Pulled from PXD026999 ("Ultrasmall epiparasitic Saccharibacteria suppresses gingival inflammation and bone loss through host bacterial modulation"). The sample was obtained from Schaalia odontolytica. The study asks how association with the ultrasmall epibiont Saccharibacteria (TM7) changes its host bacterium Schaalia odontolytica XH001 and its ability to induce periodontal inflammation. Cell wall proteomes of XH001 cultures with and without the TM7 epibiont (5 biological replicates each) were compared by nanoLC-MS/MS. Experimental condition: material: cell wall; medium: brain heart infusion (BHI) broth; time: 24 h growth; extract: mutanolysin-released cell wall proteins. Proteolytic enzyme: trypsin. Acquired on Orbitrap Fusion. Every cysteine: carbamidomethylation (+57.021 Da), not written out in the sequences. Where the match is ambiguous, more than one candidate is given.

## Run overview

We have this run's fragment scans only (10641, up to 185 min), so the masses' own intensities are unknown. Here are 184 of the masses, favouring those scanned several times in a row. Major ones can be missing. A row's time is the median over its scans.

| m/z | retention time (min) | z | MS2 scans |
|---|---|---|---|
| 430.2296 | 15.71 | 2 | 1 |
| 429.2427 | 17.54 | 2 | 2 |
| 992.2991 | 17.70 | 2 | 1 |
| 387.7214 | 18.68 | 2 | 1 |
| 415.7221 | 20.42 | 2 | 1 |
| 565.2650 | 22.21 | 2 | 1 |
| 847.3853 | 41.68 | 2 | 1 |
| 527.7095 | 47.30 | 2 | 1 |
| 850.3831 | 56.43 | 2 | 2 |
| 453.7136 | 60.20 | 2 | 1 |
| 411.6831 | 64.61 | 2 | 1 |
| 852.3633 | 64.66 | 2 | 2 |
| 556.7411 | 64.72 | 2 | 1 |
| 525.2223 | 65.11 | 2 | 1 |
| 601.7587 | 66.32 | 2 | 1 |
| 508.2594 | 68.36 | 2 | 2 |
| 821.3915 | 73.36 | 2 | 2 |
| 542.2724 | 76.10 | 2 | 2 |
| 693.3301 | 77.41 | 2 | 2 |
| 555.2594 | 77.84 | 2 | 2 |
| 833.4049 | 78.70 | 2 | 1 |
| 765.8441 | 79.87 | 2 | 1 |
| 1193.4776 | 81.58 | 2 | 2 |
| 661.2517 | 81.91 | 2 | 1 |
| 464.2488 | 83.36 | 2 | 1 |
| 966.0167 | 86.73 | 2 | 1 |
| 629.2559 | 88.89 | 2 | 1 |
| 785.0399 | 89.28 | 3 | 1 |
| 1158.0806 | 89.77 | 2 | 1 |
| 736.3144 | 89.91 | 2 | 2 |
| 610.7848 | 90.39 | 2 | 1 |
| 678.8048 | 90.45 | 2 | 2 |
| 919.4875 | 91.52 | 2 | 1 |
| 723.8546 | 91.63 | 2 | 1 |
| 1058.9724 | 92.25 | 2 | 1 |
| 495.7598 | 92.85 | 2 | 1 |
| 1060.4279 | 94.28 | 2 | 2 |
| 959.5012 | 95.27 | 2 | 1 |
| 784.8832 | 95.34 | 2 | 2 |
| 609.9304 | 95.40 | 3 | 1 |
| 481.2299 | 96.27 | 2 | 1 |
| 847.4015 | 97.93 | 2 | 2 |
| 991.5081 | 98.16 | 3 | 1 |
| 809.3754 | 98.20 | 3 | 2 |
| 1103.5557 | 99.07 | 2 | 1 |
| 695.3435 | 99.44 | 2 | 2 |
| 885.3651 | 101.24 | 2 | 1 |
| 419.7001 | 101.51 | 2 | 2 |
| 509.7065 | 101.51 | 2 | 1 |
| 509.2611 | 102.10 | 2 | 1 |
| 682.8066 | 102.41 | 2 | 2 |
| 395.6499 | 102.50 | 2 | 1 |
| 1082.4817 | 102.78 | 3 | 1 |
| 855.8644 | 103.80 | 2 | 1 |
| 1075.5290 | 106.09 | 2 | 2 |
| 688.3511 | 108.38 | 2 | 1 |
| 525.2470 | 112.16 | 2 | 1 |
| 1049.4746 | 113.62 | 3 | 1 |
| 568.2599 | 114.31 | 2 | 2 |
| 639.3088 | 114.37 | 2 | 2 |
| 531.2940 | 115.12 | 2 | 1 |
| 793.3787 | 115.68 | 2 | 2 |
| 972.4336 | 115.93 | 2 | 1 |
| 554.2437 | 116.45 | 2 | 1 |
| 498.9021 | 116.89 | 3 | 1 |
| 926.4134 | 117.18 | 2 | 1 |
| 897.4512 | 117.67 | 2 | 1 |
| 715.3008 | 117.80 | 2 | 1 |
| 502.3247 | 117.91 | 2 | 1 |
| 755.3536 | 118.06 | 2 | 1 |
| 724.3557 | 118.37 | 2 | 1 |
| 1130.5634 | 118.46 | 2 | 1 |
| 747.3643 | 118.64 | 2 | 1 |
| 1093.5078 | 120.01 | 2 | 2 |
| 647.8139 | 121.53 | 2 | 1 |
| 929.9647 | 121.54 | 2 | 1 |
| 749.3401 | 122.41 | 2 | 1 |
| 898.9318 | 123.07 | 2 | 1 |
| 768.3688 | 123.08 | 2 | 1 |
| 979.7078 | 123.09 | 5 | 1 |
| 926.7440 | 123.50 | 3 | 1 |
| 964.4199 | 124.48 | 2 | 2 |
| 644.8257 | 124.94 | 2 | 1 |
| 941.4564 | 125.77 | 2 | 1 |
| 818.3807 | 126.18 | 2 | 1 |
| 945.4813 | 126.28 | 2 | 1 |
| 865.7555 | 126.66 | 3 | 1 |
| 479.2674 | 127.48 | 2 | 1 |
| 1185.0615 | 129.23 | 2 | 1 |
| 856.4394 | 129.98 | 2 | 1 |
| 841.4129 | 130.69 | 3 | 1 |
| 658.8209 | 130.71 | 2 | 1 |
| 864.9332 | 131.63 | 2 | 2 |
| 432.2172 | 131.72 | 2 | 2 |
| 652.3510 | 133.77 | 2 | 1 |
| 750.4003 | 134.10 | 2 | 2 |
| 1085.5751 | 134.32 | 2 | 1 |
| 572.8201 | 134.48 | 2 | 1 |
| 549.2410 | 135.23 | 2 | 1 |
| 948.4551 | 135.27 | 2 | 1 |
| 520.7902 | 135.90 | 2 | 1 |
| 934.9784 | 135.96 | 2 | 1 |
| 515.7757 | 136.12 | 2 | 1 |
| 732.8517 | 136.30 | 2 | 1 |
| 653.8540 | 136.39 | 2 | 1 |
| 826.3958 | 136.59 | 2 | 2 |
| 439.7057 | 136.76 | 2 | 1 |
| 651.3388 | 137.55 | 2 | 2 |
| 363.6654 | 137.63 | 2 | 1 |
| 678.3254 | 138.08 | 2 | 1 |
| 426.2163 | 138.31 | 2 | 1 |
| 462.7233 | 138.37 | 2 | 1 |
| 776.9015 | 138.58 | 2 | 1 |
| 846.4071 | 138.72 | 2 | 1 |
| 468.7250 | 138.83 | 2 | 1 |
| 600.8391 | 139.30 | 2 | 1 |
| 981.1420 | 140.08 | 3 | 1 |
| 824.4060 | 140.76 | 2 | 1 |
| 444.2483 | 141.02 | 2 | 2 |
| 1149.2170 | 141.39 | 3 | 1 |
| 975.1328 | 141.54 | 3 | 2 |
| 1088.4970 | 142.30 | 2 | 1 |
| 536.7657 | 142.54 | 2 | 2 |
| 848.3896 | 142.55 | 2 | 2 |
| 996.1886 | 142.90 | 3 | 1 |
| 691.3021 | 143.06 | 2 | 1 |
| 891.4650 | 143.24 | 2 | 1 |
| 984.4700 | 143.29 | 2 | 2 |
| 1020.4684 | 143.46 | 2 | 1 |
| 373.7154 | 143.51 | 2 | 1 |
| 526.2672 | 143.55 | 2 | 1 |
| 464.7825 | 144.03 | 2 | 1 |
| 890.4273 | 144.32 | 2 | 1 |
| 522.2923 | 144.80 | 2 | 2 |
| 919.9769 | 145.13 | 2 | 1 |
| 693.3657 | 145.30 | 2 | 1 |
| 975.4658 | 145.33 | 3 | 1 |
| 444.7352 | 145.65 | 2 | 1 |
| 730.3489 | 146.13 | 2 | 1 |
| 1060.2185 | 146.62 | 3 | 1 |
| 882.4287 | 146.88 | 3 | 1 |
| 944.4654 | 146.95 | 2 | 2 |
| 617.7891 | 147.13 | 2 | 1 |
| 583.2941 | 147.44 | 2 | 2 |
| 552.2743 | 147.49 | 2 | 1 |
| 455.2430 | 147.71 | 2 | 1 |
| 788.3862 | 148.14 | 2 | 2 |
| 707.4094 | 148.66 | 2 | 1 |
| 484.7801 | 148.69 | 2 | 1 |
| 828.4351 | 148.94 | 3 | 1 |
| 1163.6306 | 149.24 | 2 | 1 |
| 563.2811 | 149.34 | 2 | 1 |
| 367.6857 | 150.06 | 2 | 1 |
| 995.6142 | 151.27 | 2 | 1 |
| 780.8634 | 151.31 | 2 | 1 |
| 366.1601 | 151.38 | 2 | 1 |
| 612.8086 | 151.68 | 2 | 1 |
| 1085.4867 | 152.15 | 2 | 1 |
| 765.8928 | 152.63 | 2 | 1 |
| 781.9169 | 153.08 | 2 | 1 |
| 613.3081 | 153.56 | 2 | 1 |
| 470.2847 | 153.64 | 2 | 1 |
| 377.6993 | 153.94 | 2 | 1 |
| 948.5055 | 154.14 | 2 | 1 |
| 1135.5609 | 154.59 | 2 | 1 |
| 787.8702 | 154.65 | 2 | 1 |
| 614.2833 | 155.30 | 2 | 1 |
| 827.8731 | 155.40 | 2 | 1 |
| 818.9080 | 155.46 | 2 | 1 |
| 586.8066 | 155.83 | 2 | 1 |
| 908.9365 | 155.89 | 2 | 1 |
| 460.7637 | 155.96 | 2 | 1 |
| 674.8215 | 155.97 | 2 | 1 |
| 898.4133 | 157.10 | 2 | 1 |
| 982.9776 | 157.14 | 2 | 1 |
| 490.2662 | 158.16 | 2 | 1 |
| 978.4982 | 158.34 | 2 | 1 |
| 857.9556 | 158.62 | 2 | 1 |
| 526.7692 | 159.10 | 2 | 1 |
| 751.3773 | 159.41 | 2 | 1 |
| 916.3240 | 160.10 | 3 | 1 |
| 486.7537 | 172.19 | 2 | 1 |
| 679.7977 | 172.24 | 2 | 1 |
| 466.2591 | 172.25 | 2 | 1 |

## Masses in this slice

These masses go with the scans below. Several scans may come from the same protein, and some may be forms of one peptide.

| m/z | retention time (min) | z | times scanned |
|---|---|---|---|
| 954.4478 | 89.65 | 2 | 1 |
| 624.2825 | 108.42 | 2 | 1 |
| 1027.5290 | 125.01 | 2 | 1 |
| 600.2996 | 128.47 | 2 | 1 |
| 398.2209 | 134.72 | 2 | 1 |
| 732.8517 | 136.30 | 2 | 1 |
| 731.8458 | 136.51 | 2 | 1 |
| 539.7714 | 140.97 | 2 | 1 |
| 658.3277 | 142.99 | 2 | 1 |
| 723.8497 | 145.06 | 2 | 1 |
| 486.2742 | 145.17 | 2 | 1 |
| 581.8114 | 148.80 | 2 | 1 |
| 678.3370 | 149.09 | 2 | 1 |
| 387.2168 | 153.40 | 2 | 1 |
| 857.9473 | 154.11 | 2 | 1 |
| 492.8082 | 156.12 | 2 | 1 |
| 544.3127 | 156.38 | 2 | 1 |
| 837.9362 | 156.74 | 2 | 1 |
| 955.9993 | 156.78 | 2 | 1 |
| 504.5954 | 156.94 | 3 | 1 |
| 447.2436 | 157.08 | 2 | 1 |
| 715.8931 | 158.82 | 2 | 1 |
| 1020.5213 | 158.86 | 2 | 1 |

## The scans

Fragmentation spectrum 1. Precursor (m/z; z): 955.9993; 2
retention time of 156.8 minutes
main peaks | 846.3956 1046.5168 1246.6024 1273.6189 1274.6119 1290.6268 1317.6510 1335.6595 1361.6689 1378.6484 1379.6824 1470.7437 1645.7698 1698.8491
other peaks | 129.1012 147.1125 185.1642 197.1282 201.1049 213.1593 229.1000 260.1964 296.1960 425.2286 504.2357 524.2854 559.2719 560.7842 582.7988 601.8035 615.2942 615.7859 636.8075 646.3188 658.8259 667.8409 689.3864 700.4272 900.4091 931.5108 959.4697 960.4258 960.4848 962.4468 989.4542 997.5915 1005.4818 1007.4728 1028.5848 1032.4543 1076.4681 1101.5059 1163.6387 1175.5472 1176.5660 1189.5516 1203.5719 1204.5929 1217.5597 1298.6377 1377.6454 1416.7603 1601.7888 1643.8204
Top hit: LVPMPVVESLPTESAEGR (probable, 90%)
Source protein: ABC transporter (APY09_03575, A0A0V8RZI1)
Peak labels:
a2	185.1642
b2	213.1593
int(PVV)	296.1960
y8	846.3956
y9	959.4697
y10	1046.5168
y11	1175.5472
y12	1274.6119
y14	1470.7437
y15	1601.7888
y16	1698.8491

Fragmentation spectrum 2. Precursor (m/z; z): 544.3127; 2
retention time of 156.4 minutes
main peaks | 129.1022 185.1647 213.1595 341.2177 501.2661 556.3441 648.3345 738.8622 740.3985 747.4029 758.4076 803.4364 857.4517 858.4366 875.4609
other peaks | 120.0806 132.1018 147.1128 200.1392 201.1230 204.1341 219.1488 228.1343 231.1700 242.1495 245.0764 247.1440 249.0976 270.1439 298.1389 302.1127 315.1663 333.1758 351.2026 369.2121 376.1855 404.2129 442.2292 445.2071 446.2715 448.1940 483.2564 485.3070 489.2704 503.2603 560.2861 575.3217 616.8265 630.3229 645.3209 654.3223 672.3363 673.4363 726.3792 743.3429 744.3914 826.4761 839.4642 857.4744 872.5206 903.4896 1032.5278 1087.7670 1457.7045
Top hit: VIQVFPAEGK (secure, 99%)
Source protein: Large ribosomal subunit protein uL24 (rplX, A0A0V8RY30)
Peak labels:
imm(F)	120.0806
y1-H2O	129.1022
y1	147.1128
a2	185.1647
int(QV-CO)	200.1392
y2	204.1341
b2	213.1595
int(VF-CO)	219.1488
int(QV)	228.1343
int(IQ)	242.1495
int(VF)	247.1440
int(PAE)	298.1389
y3-H2O	315.1663
y3	333.1758
b3	341.2177
y4	404.2129
int(FPAE)	445.2071
y5-H2O	483.2564
y5	501.2661
y6-H2O	630.3229
y6	648.3345
y7	747.4029
y8-H2O	857.4517
y8-NH3	858.4366
y8	875.4609

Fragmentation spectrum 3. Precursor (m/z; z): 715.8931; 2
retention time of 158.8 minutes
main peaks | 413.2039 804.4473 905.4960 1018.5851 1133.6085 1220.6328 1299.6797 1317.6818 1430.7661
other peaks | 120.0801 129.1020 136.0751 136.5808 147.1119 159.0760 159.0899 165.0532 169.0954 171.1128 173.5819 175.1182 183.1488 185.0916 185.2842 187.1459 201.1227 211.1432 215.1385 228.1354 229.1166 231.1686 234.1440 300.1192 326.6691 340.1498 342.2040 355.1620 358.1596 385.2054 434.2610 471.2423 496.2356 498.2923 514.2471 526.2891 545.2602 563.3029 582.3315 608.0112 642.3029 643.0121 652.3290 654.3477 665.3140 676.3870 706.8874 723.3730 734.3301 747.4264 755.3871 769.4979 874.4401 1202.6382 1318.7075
Top hit: LPSDLTGALESISK (secure, 99%)
Source protein: Band 7 domain-containing protein (APY09_08300, A0A0V8RR50)
Peak labels:
y1-H2O	129.1020
y1	147.1119
int(TG)	159.0760
a2	183.1488
int(PS)	185.0916
int(LT-CO)	187.1459
int(SI)	201.1227
b2	211.1432
int(LT)	215.1385
int(DL)	229.1166
y2	234.1440
int(PSD)	300.1192
a4	385.2054
b4	413.2039
y4	434.2610
a5	498.2923
int(PSDLT)	514.2471
b5	526.2891
y5	563.3029
y6	676.3870
p-H2O²⁺	706.8874
y7	747.4264
b8	755.3871
y8	804.4473
y9	905.4960
y10	1018.5851
y11	1133.6085
y12-H2O	1202.6382
y12	1220.6328
y13-H2O	1299.6797
y13	1317.6818
p	1430.7661

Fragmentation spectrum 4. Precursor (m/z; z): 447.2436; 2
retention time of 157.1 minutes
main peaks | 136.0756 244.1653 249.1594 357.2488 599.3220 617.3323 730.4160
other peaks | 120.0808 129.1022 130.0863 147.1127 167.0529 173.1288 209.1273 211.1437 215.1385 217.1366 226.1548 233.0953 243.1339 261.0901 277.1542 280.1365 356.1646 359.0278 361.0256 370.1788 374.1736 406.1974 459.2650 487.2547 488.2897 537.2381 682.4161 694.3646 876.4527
Top hit: YLEMLPK (secure, 99%)
Source protein: Band 7 domain-containing protein (APY09_08300, A0A0V8RR50)
Peak labels:
y1-H2O	129.1022
y1-NH3	130.0863
imm(Y)	136.0756
y1	147.1127
int(LP)	211.1437
int(LE-CO)	215.1385
y2-H2O	226.1548
int(EM-CO)	233.0953
int(LE)	243.1339
y2	244.1653
a2	249.1594
int(EM)	261.0901
b2	277.1542
int(LEM-H2O)	356.1646
y3	357.2488
int(LEM)	374.1736
b3	406.1974
int(LEML)	487.2547
y4	488.2897
b4	537.2381
y5-H2O	599.3220
y5	617.3323
y6	730.4160

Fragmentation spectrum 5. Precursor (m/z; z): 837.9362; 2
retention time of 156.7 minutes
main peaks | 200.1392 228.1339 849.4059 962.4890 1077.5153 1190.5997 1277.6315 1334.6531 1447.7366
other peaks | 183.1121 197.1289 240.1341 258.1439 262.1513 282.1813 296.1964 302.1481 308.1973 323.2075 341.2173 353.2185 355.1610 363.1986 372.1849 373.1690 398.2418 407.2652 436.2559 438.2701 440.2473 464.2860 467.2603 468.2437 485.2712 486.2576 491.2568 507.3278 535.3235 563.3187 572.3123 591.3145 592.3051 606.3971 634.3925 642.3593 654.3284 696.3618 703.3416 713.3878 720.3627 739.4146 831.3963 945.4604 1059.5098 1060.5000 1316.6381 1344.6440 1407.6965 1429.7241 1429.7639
Top hit: NLIGSLDLEQTQTSR (secure, 99%)
Source protein: Band 7 domain-containing protein (APY09_08300, A0A0V8RR50)
Peak labels:
a2	200.1392
b2	228.1339
int(IGS-H2O)	240.1341
int(IGS)	258.1439
y2	262.1513
b3-H2O	323.2075
b3	341.2173
y3	363.1986
int(GSLD)	373.1690
b4	398.2418
b5-H2O	467.2603
b5-NH3	468.2437
b5	485.2712
y4	491.2568
y5	592.3051
b7-NH3	696.3618
y6-NH3	703.3416
b7	713.3878
y6	720.3627
y7-H2O	831.3963
y7	849.4059
y8-NH3	945.4604
y8	962.4890
y9-H2O	1059.5098
y9	1077.5153
y10	1190.5997
y11	1277.6315
y12-H2O	1316.6381
y12	1334.6531
y13-H2O	1429.7241
y13	1447.7366

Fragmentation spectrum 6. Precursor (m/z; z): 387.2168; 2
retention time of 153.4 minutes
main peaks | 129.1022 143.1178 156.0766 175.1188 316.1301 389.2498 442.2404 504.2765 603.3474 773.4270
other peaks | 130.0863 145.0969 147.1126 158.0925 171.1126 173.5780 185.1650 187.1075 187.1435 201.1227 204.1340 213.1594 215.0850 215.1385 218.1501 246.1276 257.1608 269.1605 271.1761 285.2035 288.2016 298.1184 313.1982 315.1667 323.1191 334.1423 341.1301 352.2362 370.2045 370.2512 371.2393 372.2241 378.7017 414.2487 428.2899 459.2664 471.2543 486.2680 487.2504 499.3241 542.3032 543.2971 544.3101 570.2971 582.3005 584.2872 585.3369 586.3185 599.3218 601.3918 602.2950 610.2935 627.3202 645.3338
Top hit: RGVEQGK (probable, 90%)
Source protein: Large ribosomal subunit protein uL24 (rplX, A0A0V8RY30)
Peak labels:
y1-H2O	129.1022
y1-NH3	130.0863
y1	147.1126
y2-NH3	187.1075
y2	204.1340
a3	285.2035
b3	313.1982
y3-NH3	315.1667
p-NH3²⁺	378.7017
a4	414.2487
b4	442.2404
a5	542.3032
b5	570.2971
a6	599.3218
b6-NH3	610.2935
b6	627.3202
p	773.4270

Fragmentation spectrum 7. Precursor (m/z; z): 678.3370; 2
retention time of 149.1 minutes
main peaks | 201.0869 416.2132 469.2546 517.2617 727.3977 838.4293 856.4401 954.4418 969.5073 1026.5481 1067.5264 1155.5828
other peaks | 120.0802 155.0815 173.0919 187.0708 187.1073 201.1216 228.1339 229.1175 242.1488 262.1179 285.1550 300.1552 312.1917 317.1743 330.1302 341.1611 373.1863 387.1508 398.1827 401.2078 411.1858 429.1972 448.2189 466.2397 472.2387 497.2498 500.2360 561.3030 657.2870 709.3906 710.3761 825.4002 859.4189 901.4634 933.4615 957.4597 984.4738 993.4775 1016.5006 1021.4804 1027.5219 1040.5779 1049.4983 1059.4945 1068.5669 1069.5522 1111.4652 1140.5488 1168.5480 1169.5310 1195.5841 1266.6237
Top hit: AEEGLEPLTPGDK (secure, 99%)
Source protein: Large ribosomal subunit protein uL24 (rplX, A0A0V8RY30)
Peak labels:
int(PG)	155.0815
a2	173.0919
int(EG)	187.0708
b2	201.0869
int(EGL)	300.1552
int(PLT)	312.1917
b3	330.1302
b4	387.1508
y4	416.2132
int(EEGL)	429.1972
a5	472.2387
b5	500.2360
y5	517.2617
y7-H2O	709.3906
y7-NH3	710.3761
y7	727.3977
y8-H2O	838.4293
y8	856.4401
y10	1026.5481
y11	1155.5828
y12-H2O	1266.6237

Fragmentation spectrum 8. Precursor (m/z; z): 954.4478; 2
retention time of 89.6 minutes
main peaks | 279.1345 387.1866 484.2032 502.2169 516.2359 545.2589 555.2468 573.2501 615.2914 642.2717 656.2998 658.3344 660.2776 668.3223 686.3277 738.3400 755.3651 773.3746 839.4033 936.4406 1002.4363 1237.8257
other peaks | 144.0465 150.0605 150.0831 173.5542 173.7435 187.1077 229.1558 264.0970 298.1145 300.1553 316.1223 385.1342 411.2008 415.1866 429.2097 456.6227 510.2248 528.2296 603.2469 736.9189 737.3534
Top hit: no reliable match

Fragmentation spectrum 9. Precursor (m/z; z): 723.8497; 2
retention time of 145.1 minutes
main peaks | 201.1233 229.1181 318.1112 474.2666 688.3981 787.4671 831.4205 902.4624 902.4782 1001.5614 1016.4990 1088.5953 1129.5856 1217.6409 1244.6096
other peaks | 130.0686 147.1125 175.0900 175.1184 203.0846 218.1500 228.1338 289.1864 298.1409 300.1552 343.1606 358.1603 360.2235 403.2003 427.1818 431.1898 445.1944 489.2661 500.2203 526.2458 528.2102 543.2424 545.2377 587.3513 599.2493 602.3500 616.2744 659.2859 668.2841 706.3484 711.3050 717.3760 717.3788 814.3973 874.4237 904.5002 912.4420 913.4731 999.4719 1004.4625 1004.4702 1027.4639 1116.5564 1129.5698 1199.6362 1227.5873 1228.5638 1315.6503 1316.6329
Top hit: MADLNANDIEAAAK (secure, 99%)
Source protein: Large ribosomal subunit protein uL11 (rplK, A0A0V8S069)
Peak labels:
y1	147.1125
a2	175.0900
y2-NH3	201.1233
b2	203.0846
y2	218.1500
int(LN)	228.1338
int(DL)	229.1181
y3	289.1864
int(ADL)	300.1552
b3	318.1112
int(DLN)	343.1606
int(DIE)	358.1603
y4	360.2235
y5	489.2661
b5-NH3	528.2102
b5	545.2377
b6-NH3	599.2493
y6	602.3500
b6	616.2744
y7	717.3788
y8-NH3	814.3973
y8	831.4205
y9	902.4624
y10-NH3	999.4719
y10	1016.4990
y11	1129.5856
y12-NH3	1227.5873
y12	1244.6096
y13	1315.6503

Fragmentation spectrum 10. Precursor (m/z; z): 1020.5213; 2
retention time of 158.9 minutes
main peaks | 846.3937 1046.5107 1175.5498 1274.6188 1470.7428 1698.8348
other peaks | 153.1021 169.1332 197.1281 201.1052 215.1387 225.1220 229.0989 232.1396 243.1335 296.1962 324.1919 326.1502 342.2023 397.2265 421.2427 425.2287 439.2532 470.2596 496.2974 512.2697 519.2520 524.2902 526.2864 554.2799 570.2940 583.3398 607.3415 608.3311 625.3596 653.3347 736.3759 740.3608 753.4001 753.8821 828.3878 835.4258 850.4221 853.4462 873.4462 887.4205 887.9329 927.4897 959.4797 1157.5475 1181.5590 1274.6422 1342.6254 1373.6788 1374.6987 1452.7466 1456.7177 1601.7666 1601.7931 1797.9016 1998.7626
Compared with scan 1, this peptide measures about 129.04 Da heavier. The peaks in common include that scan's y8, y9, y10, y11, y12, y14, y15 and y16. Moved by the same mass: that scan's b2 to 342.2023 (b3 here).
Top hit: ELVPMPVVESLPTESAEGR (secure, 99%)
Source protein: ABC transporter (APY09_03575, A0A0V8RZI1)
Peak labels:
int(VP-CO)	169.1332
int(VP)	197.1281
int(PM-CO)	201.1052
a2	215.1387
b2-H2O	225.1220
int(PM)	229.0989
y2	232.1396
b2	243.1335
int(PVV)	296.1962
b3-H2O	324.1919
int(PMP)	326.1502
b3	342.2023
b4-H2O	421.2427
b4	439.2532
int(PVVES)	512.2697
y5	519.2520
int(PMPVV)	524.2902
b5	570.2940
int(PMPVVE)	653.3347
y8-H2O	828.3878
y8	846.3937
y9	959.4797
y10	1046.5107
y11-H2O	1157.5475
y11	1175.5498
y12	1274.6188
y13	1373.6788
y14	1470.7428
y15	1601.7931
y16	1698.8348
y17	1797.9016

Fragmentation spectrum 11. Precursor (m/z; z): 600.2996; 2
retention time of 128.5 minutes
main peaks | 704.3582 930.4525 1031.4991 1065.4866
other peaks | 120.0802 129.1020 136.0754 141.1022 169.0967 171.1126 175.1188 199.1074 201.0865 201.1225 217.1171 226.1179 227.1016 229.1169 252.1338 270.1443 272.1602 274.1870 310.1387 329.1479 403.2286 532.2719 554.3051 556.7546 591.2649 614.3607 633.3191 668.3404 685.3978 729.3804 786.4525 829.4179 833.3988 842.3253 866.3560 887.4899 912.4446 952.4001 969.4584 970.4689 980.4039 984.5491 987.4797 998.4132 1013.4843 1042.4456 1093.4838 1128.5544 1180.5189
Top hit: APTPEATEEVR (secure, 99%)
Source protein: Pyruvate formate-lyase-activating enzyme (APY09_06545, A0A0V8RSN7)
Peak labels:
a2	141.1022
b2	169.0967
int(PT-CO)	171.1126
y1	175.1188
int(PT)	199.1074
int(EA)	201.0865
int(EV-CO)	201.1225
int(PE)	227.1016
int(EV)	229.1169
b3-H2O	252.1338
b3	270.1443
y2	274.1870
y3	403.2286
y4	532.2719
y5	633.3191
y6	704.3582
y7	833.3988
y8-H2O	912.4446
y8	930.4525
y9-H2O	1013.4843
y9	1031.4991
y10	1128.5544

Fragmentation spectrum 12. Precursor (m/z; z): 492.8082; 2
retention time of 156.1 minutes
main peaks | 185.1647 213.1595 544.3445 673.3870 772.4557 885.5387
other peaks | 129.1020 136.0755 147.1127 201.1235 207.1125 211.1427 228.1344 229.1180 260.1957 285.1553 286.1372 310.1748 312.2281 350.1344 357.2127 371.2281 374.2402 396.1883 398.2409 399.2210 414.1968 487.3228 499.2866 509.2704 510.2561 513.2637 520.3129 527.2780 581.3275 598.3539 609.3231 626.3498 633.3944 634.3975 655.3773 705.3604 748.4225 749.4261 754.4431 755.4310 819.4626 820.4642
Top hit: VLVEGINLK (secure, 99%)
Source protein: Large ribosomal subunit protein uL24 (rplX, A0A0V8RY30)
Peak labels:
y1-H2O	129.1020
y1	147.1127
a2	185.1647
int(VE-CO)	201.1235
b2	213.1595
int(IN)	228.1344
int(VE)	229.1180
y2	260.1957
int(GIN)	285.1553
int(VEG)	286.1372
b3	312.2281
y3-NH3	357.2127
y3	374.2402
int(GINL)	398.2409
int(LVEG)	399.2210
int(EGIN)	414.1968
y4	487.3228
y5	544.3445
y6-H2O	655.3773
y6	673.3870
y7-H2O	754.4431
y7-NH3	755.4310
y7	772.4557
y8	885.5387

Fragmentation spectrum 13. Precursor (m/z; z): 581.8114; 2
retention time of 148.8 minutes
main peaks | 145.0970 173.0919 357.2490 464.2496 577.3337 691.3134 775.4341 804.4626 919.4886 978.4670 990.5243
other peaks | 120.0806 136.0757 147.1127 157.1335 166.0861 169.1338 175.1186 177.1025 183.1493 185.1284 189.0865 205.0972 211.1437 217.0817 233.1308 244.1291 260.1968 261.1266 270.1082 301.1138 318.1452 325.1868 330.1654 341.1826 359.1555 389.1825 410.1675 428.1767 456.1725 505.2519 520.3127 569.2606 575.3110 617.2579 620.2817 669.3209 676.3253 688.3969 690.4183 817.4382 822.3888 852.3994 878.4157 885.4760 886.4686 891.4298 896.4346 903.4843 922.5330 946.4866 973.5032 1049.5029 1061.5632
Top hit: TAADNIGYPLK (secure, 99%)
Source protein: ABC transporter (APY09_03575, A0A0V8RZI1)
Peak labels:
imm(Y)	136.0757
a2	145.0970
y1	147.1127
b2	173.0919
int(PL-CO)	183.1493
int(PL)	211.1437
b3	244.1291
y2	260.1968
int(ADN)	301.1138
int(GYP)	318.1452
y3	357.2490
b4	359.1555
b5-NH3	456.1725
y4	520.3127
b6-NH3	569.2606
y5	577.3337
y6	690.4183
y7	804.4626
y8	919.4886
y9-NH3	973.5032
y9	990.5243
y10	1061.5632

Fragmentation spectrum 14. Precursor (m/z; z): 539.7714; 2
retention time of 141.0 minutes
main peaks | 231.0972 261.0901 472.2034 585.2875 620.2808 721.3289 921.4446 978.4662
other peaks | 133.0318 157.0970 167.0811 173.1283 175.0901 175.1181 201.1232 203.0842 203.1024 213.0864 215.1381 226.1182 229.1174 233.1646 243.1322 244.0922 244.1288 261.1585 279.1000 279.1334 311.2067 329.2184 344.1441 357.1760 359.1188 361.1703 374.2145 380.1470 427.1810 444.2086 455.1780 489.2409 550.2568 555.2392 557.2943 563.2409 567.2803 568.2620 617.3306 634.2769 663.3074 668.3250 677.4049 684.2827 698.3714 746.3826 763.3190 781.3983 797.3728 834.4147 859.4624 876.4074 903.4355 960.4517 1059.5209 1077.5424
Top hit: VGSITMDQAR via the M+1 peak (secure, 99%)
Source protein: Large ribosomal subunit protein uL11 (rplK, A0A0V8S069)
Peak labels:
b2	157.0970
int(SI-CO)	173.1283
y1	175.1181
int(SI)	201.1232
int(IT)	215.1381
b3-H2O	226.1182
int(DQ)	244.0922
b3	244.1288
y6²⁺	361.1703
y3	374.2145
y4	489.2409
y5	620.2808
y6	721.3289
y7	834.4147
y8	921.4446
y9-H2O	960.4517
y9	978.4662

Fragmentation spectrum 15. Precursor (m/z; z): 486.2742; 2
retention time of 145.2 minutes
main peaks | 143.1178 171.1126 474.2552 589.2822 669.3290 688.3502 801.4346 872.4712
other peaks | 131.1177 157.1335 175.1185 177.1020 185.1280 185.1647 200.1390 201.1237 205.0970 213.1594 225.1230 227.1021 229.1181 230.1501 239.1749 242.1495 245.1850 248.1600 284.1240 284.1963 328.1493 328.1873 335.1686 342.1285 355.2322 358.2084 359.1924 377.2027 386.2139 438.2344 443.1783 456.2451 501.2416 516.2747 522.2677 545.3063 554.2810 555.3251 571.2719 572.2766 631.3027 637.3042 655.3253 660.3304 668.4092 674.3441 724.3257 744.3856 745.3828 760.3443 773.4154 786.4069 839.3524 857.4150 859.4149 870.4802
Top hit: VALVDPETK (secure, 99%)
Source protein: Large ribosomal subunit protein uL24 (rplX, A0A0V8RY30)
Peak labels:
a2	143.1178
int(AL-CO)	157.1335
b2	171.1126
int(AL)	185.1280
int(LV-CO)	185.1647
int(LV)	213.1594
int(PE)	227.1021
y4-NH3²⁺	229.1181
y2-H2O	230.1501
y2	248.1600
b3	284.1963
int(PET)	328.1493
int(LVD)	328.1873
int(DPE)	342.1285
y3-H2O	359.1924
y3	377.2027
int(DPET)	443.1783
y4-H2O	456.2451
y4	474.2552
y5-H2O	571.2719
y5	589.2822
y6	688.3502
y7	801.4346
y8	872.4712

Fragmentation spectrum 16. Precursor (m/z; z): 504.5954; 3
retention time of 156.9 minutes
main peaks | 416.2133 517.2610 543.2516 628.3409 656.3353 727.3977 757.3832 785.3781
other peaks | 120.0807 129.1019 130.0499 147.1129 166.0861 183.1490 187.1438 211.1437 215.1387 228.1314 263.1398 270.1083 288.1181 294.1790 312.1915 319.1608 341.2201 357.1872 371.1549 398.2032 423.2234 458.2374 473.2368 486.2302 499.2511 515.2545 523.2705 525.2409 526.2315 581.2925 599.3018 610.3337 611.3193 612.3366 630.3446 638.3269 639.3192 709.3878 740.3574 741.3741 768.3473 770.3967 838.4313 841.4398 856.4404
Relative to scan 7, the neutral mass is about 156.10 Da heavier. Shared peaks include that scan's y4, y5, y7 and y8. Moved by the same mass: that scan's b2 to 357.1872 (b3 here), b3 to 486.2302 (b4 here), b4 to 543.2516 (b5 here), b5 to 656.3353 (b6 here).
Top hit: RAEEGLEPLTPGDK (secure, 99%)
Source protein: Large ribosomal subunit protein uL24 (rplX, A0A0V8RY30)
Peak labels:
y1-H2O	129.1019
y1	147.1129
int(PL-CO)	183.1490
int(LT-CO)	187.1438
int(PL)	211.1437
int(LT)	215.1387
int(PGD)	270.1083
int(PLT-H2O)	294.1790
int(PLT)	312.1915
y3	319.1608
b3	357.1872
int(TPGD)	371.1549
y4-H2O	398.2032
y4	416.2133
a4	458.2374
b4	486.2302
y5-H2O	499.2511
a5	515.2545
y5	517.2610
b5-H2O	525.2409
b5	543.2516
int(PLTPGD)	581.2925
y6-H2O	612.3366
a6	628.3409
y6	630.3446
b6-H2O	638.3269
b6	656.3353
y7-H2O	709.3878
y7	727.3977
a7	757.3832
b7-NH3	768.3473
b7	785.3781
y8-H2O	838.4313
y8	856.4404

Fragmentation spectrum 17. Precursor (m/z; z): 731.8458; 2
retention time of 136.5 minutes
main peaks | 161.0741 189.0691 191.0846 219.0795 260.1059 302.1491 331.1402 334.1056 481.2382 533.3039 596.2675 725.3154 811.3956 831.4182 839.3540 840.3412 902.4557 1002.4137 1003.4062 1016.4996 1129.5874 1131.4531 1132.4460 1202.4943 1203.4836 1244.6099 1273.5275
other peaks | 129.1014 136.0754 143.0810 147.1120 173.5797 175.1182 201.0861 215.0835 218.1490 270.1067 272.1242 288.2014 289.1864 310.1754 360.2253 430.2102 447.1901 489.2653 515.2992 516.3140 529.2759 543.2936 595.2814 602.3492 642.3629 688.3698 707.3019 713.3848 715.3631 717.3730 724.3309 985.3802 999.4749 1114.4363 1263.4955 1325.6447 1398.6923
Compared with scan 9, the neutral mass is about 15.99 Da heavier. Shared peaks include that scan's y5, y6, y7, y8, y9, y10, y11 and y12. Moved by the same mass: scan 9's b2 to 219.0795, b3 to 334.1056.
Top hit: M(ox)ADLNANDIEAAAK (secure, 99%)
Source protein: Large ribosomal subunit protein uL11 (rplK, A0A0V8S069)
Peak labels:
y1-H2O	129.1014
y1	147.1120
a2	191.0846
y2	218.1490
b2	219.0795
b3-CH4SO	270.1067
int(EAA)	272.1242
y3	289.1864
b3	334.1056
y4	360.2253
b4	447.1901
y5	489.2653
y6	602.3492
y7	717.3730
y8	831.4182
y9	902.4557
y10-NH3	999.4749
y10	1016.4996
y11	1129.5874
y12	1244.6099

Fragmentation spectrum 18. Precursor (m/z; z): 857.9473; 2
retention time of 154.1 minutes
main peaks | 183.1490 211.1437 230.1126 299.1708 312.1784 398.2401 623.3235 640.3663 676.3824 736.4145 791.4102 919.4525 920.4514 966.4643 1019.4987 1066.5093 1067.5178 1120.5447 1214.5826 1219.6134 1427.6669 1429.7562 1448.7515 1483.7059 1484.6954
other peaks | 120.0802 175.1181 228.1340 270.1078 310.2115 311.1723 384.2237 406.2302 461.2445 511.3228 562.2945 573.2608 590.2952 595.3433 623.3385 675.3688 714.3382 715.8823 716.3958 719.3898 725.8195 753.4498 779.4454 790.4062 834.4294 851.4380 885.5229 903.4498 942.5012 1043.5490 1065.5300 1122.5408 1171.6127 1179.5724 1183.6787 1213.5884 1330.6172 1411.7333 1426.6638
Top hit: DGLPIVTGQDAEIASTK (secure, 99%)
Source protein: Sugar ABC transporter substrate-binding protein (CYJ22_07175, A0A2I1HZ36)
Peak labels:
int(PIV)	310.2115
y4	406.2302
b6	595.3433
y7	719.3898
y8	834.4294
y10	1019.4987
b11	1067.5178
y11	1120.5447
y12	1219.6134
y14-H2O	1411.7333
y14	1429.7562

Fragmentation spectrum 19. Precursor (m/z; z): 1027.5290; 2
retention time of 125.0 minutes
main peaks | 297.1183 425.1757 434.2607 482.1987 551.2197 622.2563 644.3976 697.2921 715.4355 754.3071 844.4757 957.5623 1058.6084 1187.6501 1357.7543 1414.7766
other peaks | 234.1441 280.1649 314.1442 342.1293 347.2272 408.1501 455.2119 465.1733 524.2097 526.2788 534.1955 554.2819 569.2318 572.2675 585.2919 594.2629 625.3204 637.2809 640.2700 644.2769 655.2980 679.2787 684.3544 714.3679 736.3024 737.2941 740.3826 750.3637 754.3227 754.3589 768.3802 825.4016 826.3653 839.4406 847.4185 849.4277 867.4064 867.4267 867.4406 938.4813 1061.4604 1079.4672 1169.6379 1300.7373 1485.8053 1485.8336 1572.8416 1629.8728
Top hit: (pyro)-QGQQGSAGGIETIEAPISLSK (secure, 99%)
Source protein: Large ribosomal subunit protein uL24 (rplX, A0A0V8RY30)
Peak labels:
y2	234.1441
b3	297.1183
int(GQQ)	314.1442
y3	347.2272
b4-NH3	408.1501
b4	425.1757
y4	434.2607
b5-NH3	465.1733
b5	482.1987
b6-H2O	551.2197
b6	569.2318
b7-H2O	622.2563
b7	640.2700
y6	644.3976
b8-H2O	679.2787
b8	697.2921
y7	715.4355
b9-H2O	736.3024
b9-NH3	737.2941
b9	754.3071
y8	844.4757
b10	867.4064
y9	957.5623
y10	1058.6084
b12-H2O	1079.4672
y11-H2O	1169.6379
y11	1187.6501
y12	1300.7373
y13	1357.7543
y14	1414.7766
y15	1485.8053
y16	1572.8416
y17	1629.8728

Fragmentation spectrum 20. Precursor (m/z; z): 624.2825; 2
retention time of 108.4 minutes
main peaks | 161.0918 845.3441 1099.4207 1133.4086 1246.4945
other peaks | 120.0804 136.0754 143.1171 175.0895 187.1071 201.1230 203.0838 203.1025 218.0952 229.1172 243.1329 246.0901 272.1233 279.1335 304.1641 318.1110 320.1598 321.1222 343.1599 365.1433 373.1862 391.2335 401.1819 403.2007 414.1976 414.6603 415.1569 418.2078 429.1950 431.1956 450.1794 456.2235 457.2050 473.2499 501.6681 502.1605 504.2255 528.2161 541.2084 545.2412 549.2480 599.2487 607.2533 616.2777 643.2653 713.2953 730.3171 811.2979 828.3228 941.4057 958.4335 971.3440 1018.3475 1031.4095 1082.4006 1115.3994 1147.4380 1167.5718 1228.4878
Against scan 9, this peptide measures about 199.13 Da lighter. The peaks in common include that scan's b2, b3, b5 and b6. Shifted by that mass: that scan's y4 to 161.0918 (y2 here).
Top hit: MADLNANDIEAA (secure, 99%)
Source protein: Large ribosomal subunit protein uL11 (rplK, A0A0V8S069)
Peak labels:
y2	161.0918
a2	175.0895
b2	203.0838
y3-H2O	272.1233
b3	318.1110
int(DLN)	343.1599
a4	403.2007
int(ADLN)	414.1976
int(NAND)	415.1569
int(DIEA)	429.1950
b4	431.1956
b5-NH3	528.2161
b5	545.2412
b6-NH3	599.2487
b6	616.2777
b7-NH3	713.2953
b7	730.3171
b8-NH3	828.3228
b8	845.3441
b9-NH3	941.4057
b9	958.4335

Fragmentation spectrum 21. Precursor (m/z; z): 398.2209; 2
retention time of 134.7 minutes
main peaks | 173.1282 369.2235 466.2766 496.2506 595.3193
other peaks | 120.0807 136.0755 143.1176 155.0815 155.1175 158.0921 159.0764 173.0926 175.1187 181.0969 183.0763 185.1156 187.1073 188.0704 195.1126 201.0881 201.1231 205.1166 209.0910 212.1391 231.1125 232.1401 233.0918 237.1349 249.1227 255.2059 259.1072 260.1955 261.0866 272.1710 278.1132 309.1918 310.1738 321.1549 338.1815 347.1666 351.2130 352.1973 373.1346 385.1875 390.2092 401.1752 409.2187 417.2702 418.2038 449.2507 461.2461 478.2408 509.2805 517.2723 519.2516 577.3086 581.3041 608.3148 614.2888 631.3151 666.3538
Top hit: SIEPPPR (probable, 90%)
Source protein: Band 7 domain-containing protein (APY09_08300, A0A0V8RR50)
Peak labels:
y1-NH3	158.0921
a2	173.1282
y1	175.1187
int(PP)	195.1126
b2	201.1231
y2	272.1710
y3-H2O	351.2130
y3-NH3	352.1973
y3	369.2235
y4-NH3	449.2507
y4	466.2766
y5-H2O	577.3086
y5	595.3193

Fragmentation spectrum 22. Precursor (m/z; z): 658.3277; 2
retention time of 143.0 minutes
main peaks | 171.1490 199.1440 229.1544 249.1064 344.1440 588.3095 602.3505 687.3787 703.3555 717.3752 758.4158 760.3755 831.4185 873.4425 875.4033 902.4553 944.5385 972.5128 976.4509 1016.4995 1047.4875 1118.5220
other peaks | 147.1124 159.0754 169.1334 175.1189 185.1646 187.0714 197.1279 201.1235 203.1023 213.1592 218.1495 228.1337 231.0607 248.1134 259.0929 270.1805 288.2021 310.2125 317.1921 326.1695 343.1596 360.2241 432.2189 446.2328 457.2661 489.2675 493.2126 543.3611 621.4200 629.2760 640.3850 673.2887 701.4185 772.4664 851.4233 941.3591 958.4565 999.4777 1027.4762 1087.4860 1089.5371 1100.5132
Against scan 9, this peptide measures about 131.04 Da lighter. Shared peaks include scan 9's y2, y4, y5, y6, y7, y8, y9 and y10. Shifted by that mass: that scan's b3 to 187.0714 (b2 here).
Top hit: ADLNANDIEAAAK (secure, 99%)
Source protein: Large ribosomal subunit protein uL11 (rplK, A0A0V8S069)
Peak labels:
y1	147.1124
a2	159.0754
b2	187.0714
y2-NH3	201.1235
y2	218.1495
int(DLN)	343.1596
y4	360.2241
y5	489.2675
y6	602.3505
y7	717.3752
y8	831.4185
y9	902.4553
y10-NH3	999.4777
y10	1016.4995
b10	1027.4762

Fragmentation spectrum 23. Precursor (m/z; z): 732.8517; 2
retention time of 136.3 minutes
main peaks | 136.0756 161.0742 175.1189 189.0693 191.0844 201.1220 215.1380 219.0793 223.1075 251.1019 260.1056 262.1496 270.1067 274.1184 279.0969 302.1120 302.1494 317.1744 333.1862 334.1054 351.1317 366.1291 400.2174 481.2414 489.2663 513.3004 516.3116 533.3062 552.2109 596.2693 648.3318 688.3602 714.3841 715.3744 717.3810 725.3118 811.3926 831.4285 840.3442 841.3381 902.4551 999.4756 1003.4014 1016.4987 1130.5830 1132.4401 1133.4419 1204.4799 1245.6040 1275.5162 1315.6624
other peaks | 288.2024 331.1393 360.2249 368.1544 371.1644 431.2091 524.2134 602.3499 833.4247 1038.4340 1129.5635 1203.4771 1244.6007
Top hit: M(ox)ADLNANDIEAAAK via the M+2 peak (secure, 99%)
Source protein: Large ribosomal subunit protein uL11 (rplK, A0A0V8S069)
Peak labels:
a2	191.0844
y2-NH3	201.1220
b2	219.0793
b3-CH4SO	270.1067
b3	334.1054
y4	360.2249
y5	489.2663
y6	602.3499
y7	717.3810
y8	831.4285
y9	902.4551
y10-NH3	999.4756
y10	1016.4987
y11	1129.5635
y12	1244.6007
y12 M+1	1245.6040
y13	1315.6624

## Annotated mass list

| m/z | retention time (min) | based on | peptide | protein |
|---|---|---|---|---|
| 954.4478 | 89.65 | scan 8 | not assigned | - |
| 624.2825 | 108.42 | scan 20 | MADLNANDIEAA | rplK |
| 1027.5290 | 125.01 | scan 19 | (pyro)-QGQQGSAGGIETIEAPISLSK | rplX |
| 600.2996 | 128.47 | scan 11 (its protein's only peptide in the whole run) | APTPEATEEVR | Pyruvate formate-lyase-activating enzyme (A0A0V8RSN7) (rests on one peptide) |
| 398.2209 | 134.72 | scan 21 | SIEPPPR | Band 7 domain-containing protein (A0A0V8RR50) |
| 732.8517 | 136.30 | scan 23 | M(ox)ADLNANDIEAAAK via the M+2 peak | rplK |
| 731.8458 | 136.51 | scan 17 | M(ox)ADLNANDIEAAAK | rplK |
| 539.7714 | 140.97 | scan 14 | VGSITMDQAR via the M+1 peak | rplK |
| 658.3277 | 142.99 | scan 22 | ADLNANDIEAAAK | rplK |
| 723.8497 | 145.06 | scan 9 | MADLNANDIEAAAK | rplK |
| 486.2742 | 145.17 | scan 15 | VALVDPETK | rplX |
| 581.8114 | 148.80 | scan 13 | TAADNIGYPLK | ABC transporter (A0A0V8RZI1) |
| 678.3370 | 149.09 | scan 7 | AEEGLEPLTPGDK | rplX |
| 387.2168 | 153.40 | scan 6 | RGVEQGK | rplX |
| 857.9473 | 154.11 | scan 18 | DGLPIVTGQDAEIASTK | Sugar ABC transporter substrate-binding protein (A0A2I1HZ36) |
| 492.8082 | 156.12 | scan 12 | VLVEGINLK | rplX |
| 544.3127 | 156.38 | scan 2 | VIQVFPAEGK | rplX |
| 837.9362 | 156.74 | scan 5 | NLIGSLDLEQTQTSR | Band 7 domain-containing protein (A0A0V8RR50) |
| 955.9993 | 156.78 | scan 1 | LVPMPVVESLPTESAEGR | ABC transporter (A0A0V8RZI1) |
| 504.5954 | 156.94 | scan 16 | RAEEGLEPLTPGDK | rplX |
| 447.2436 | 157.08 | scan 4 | YLEMLPK | Band 7 domain-containing protein (A0A0V8RR50) |
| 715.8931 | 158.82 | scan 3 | LPSDLTGALESISK | Band 7 domain-containing protein (A0A0V8RR50) |
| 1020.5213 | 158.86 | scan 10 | ELVPMPVVESLPTESAEGR | ABC transporter (A0A0V8RZI1) |

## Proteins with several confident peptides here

- Scans 1, 10 and 13: 3 peptides of ABC transporter (APY09_03575, A0A0V8RZI1). These scans cover residues 99-109 and 240-258 of its 340 residues.
- Scans 2, 6, 7, 12, 15, 16 and 19: 7 peptides of Large ribosomal subunit protein uL24 (rplX, A0A0V8RY30). These scans cover residues 31-44, 50-68, 74-103 and 135-141 of its 143 residues.
- Scans 3, 4, 5 and 21: 4 peptides of Band 7 domain-containing protein (APY09_08300, A0A0V8RR50). These scans cover residues 128-142, 171-177, 282-288 and 300-313 of its 319 residues.
- Scans 9, 14, 17, 20, 22 and 23: 4 peptides of Large ribosomal subunit protein uL11 (rplK, A0A0V8S069). These scans cover residues 99-108 and 115-128 of its 143 residues.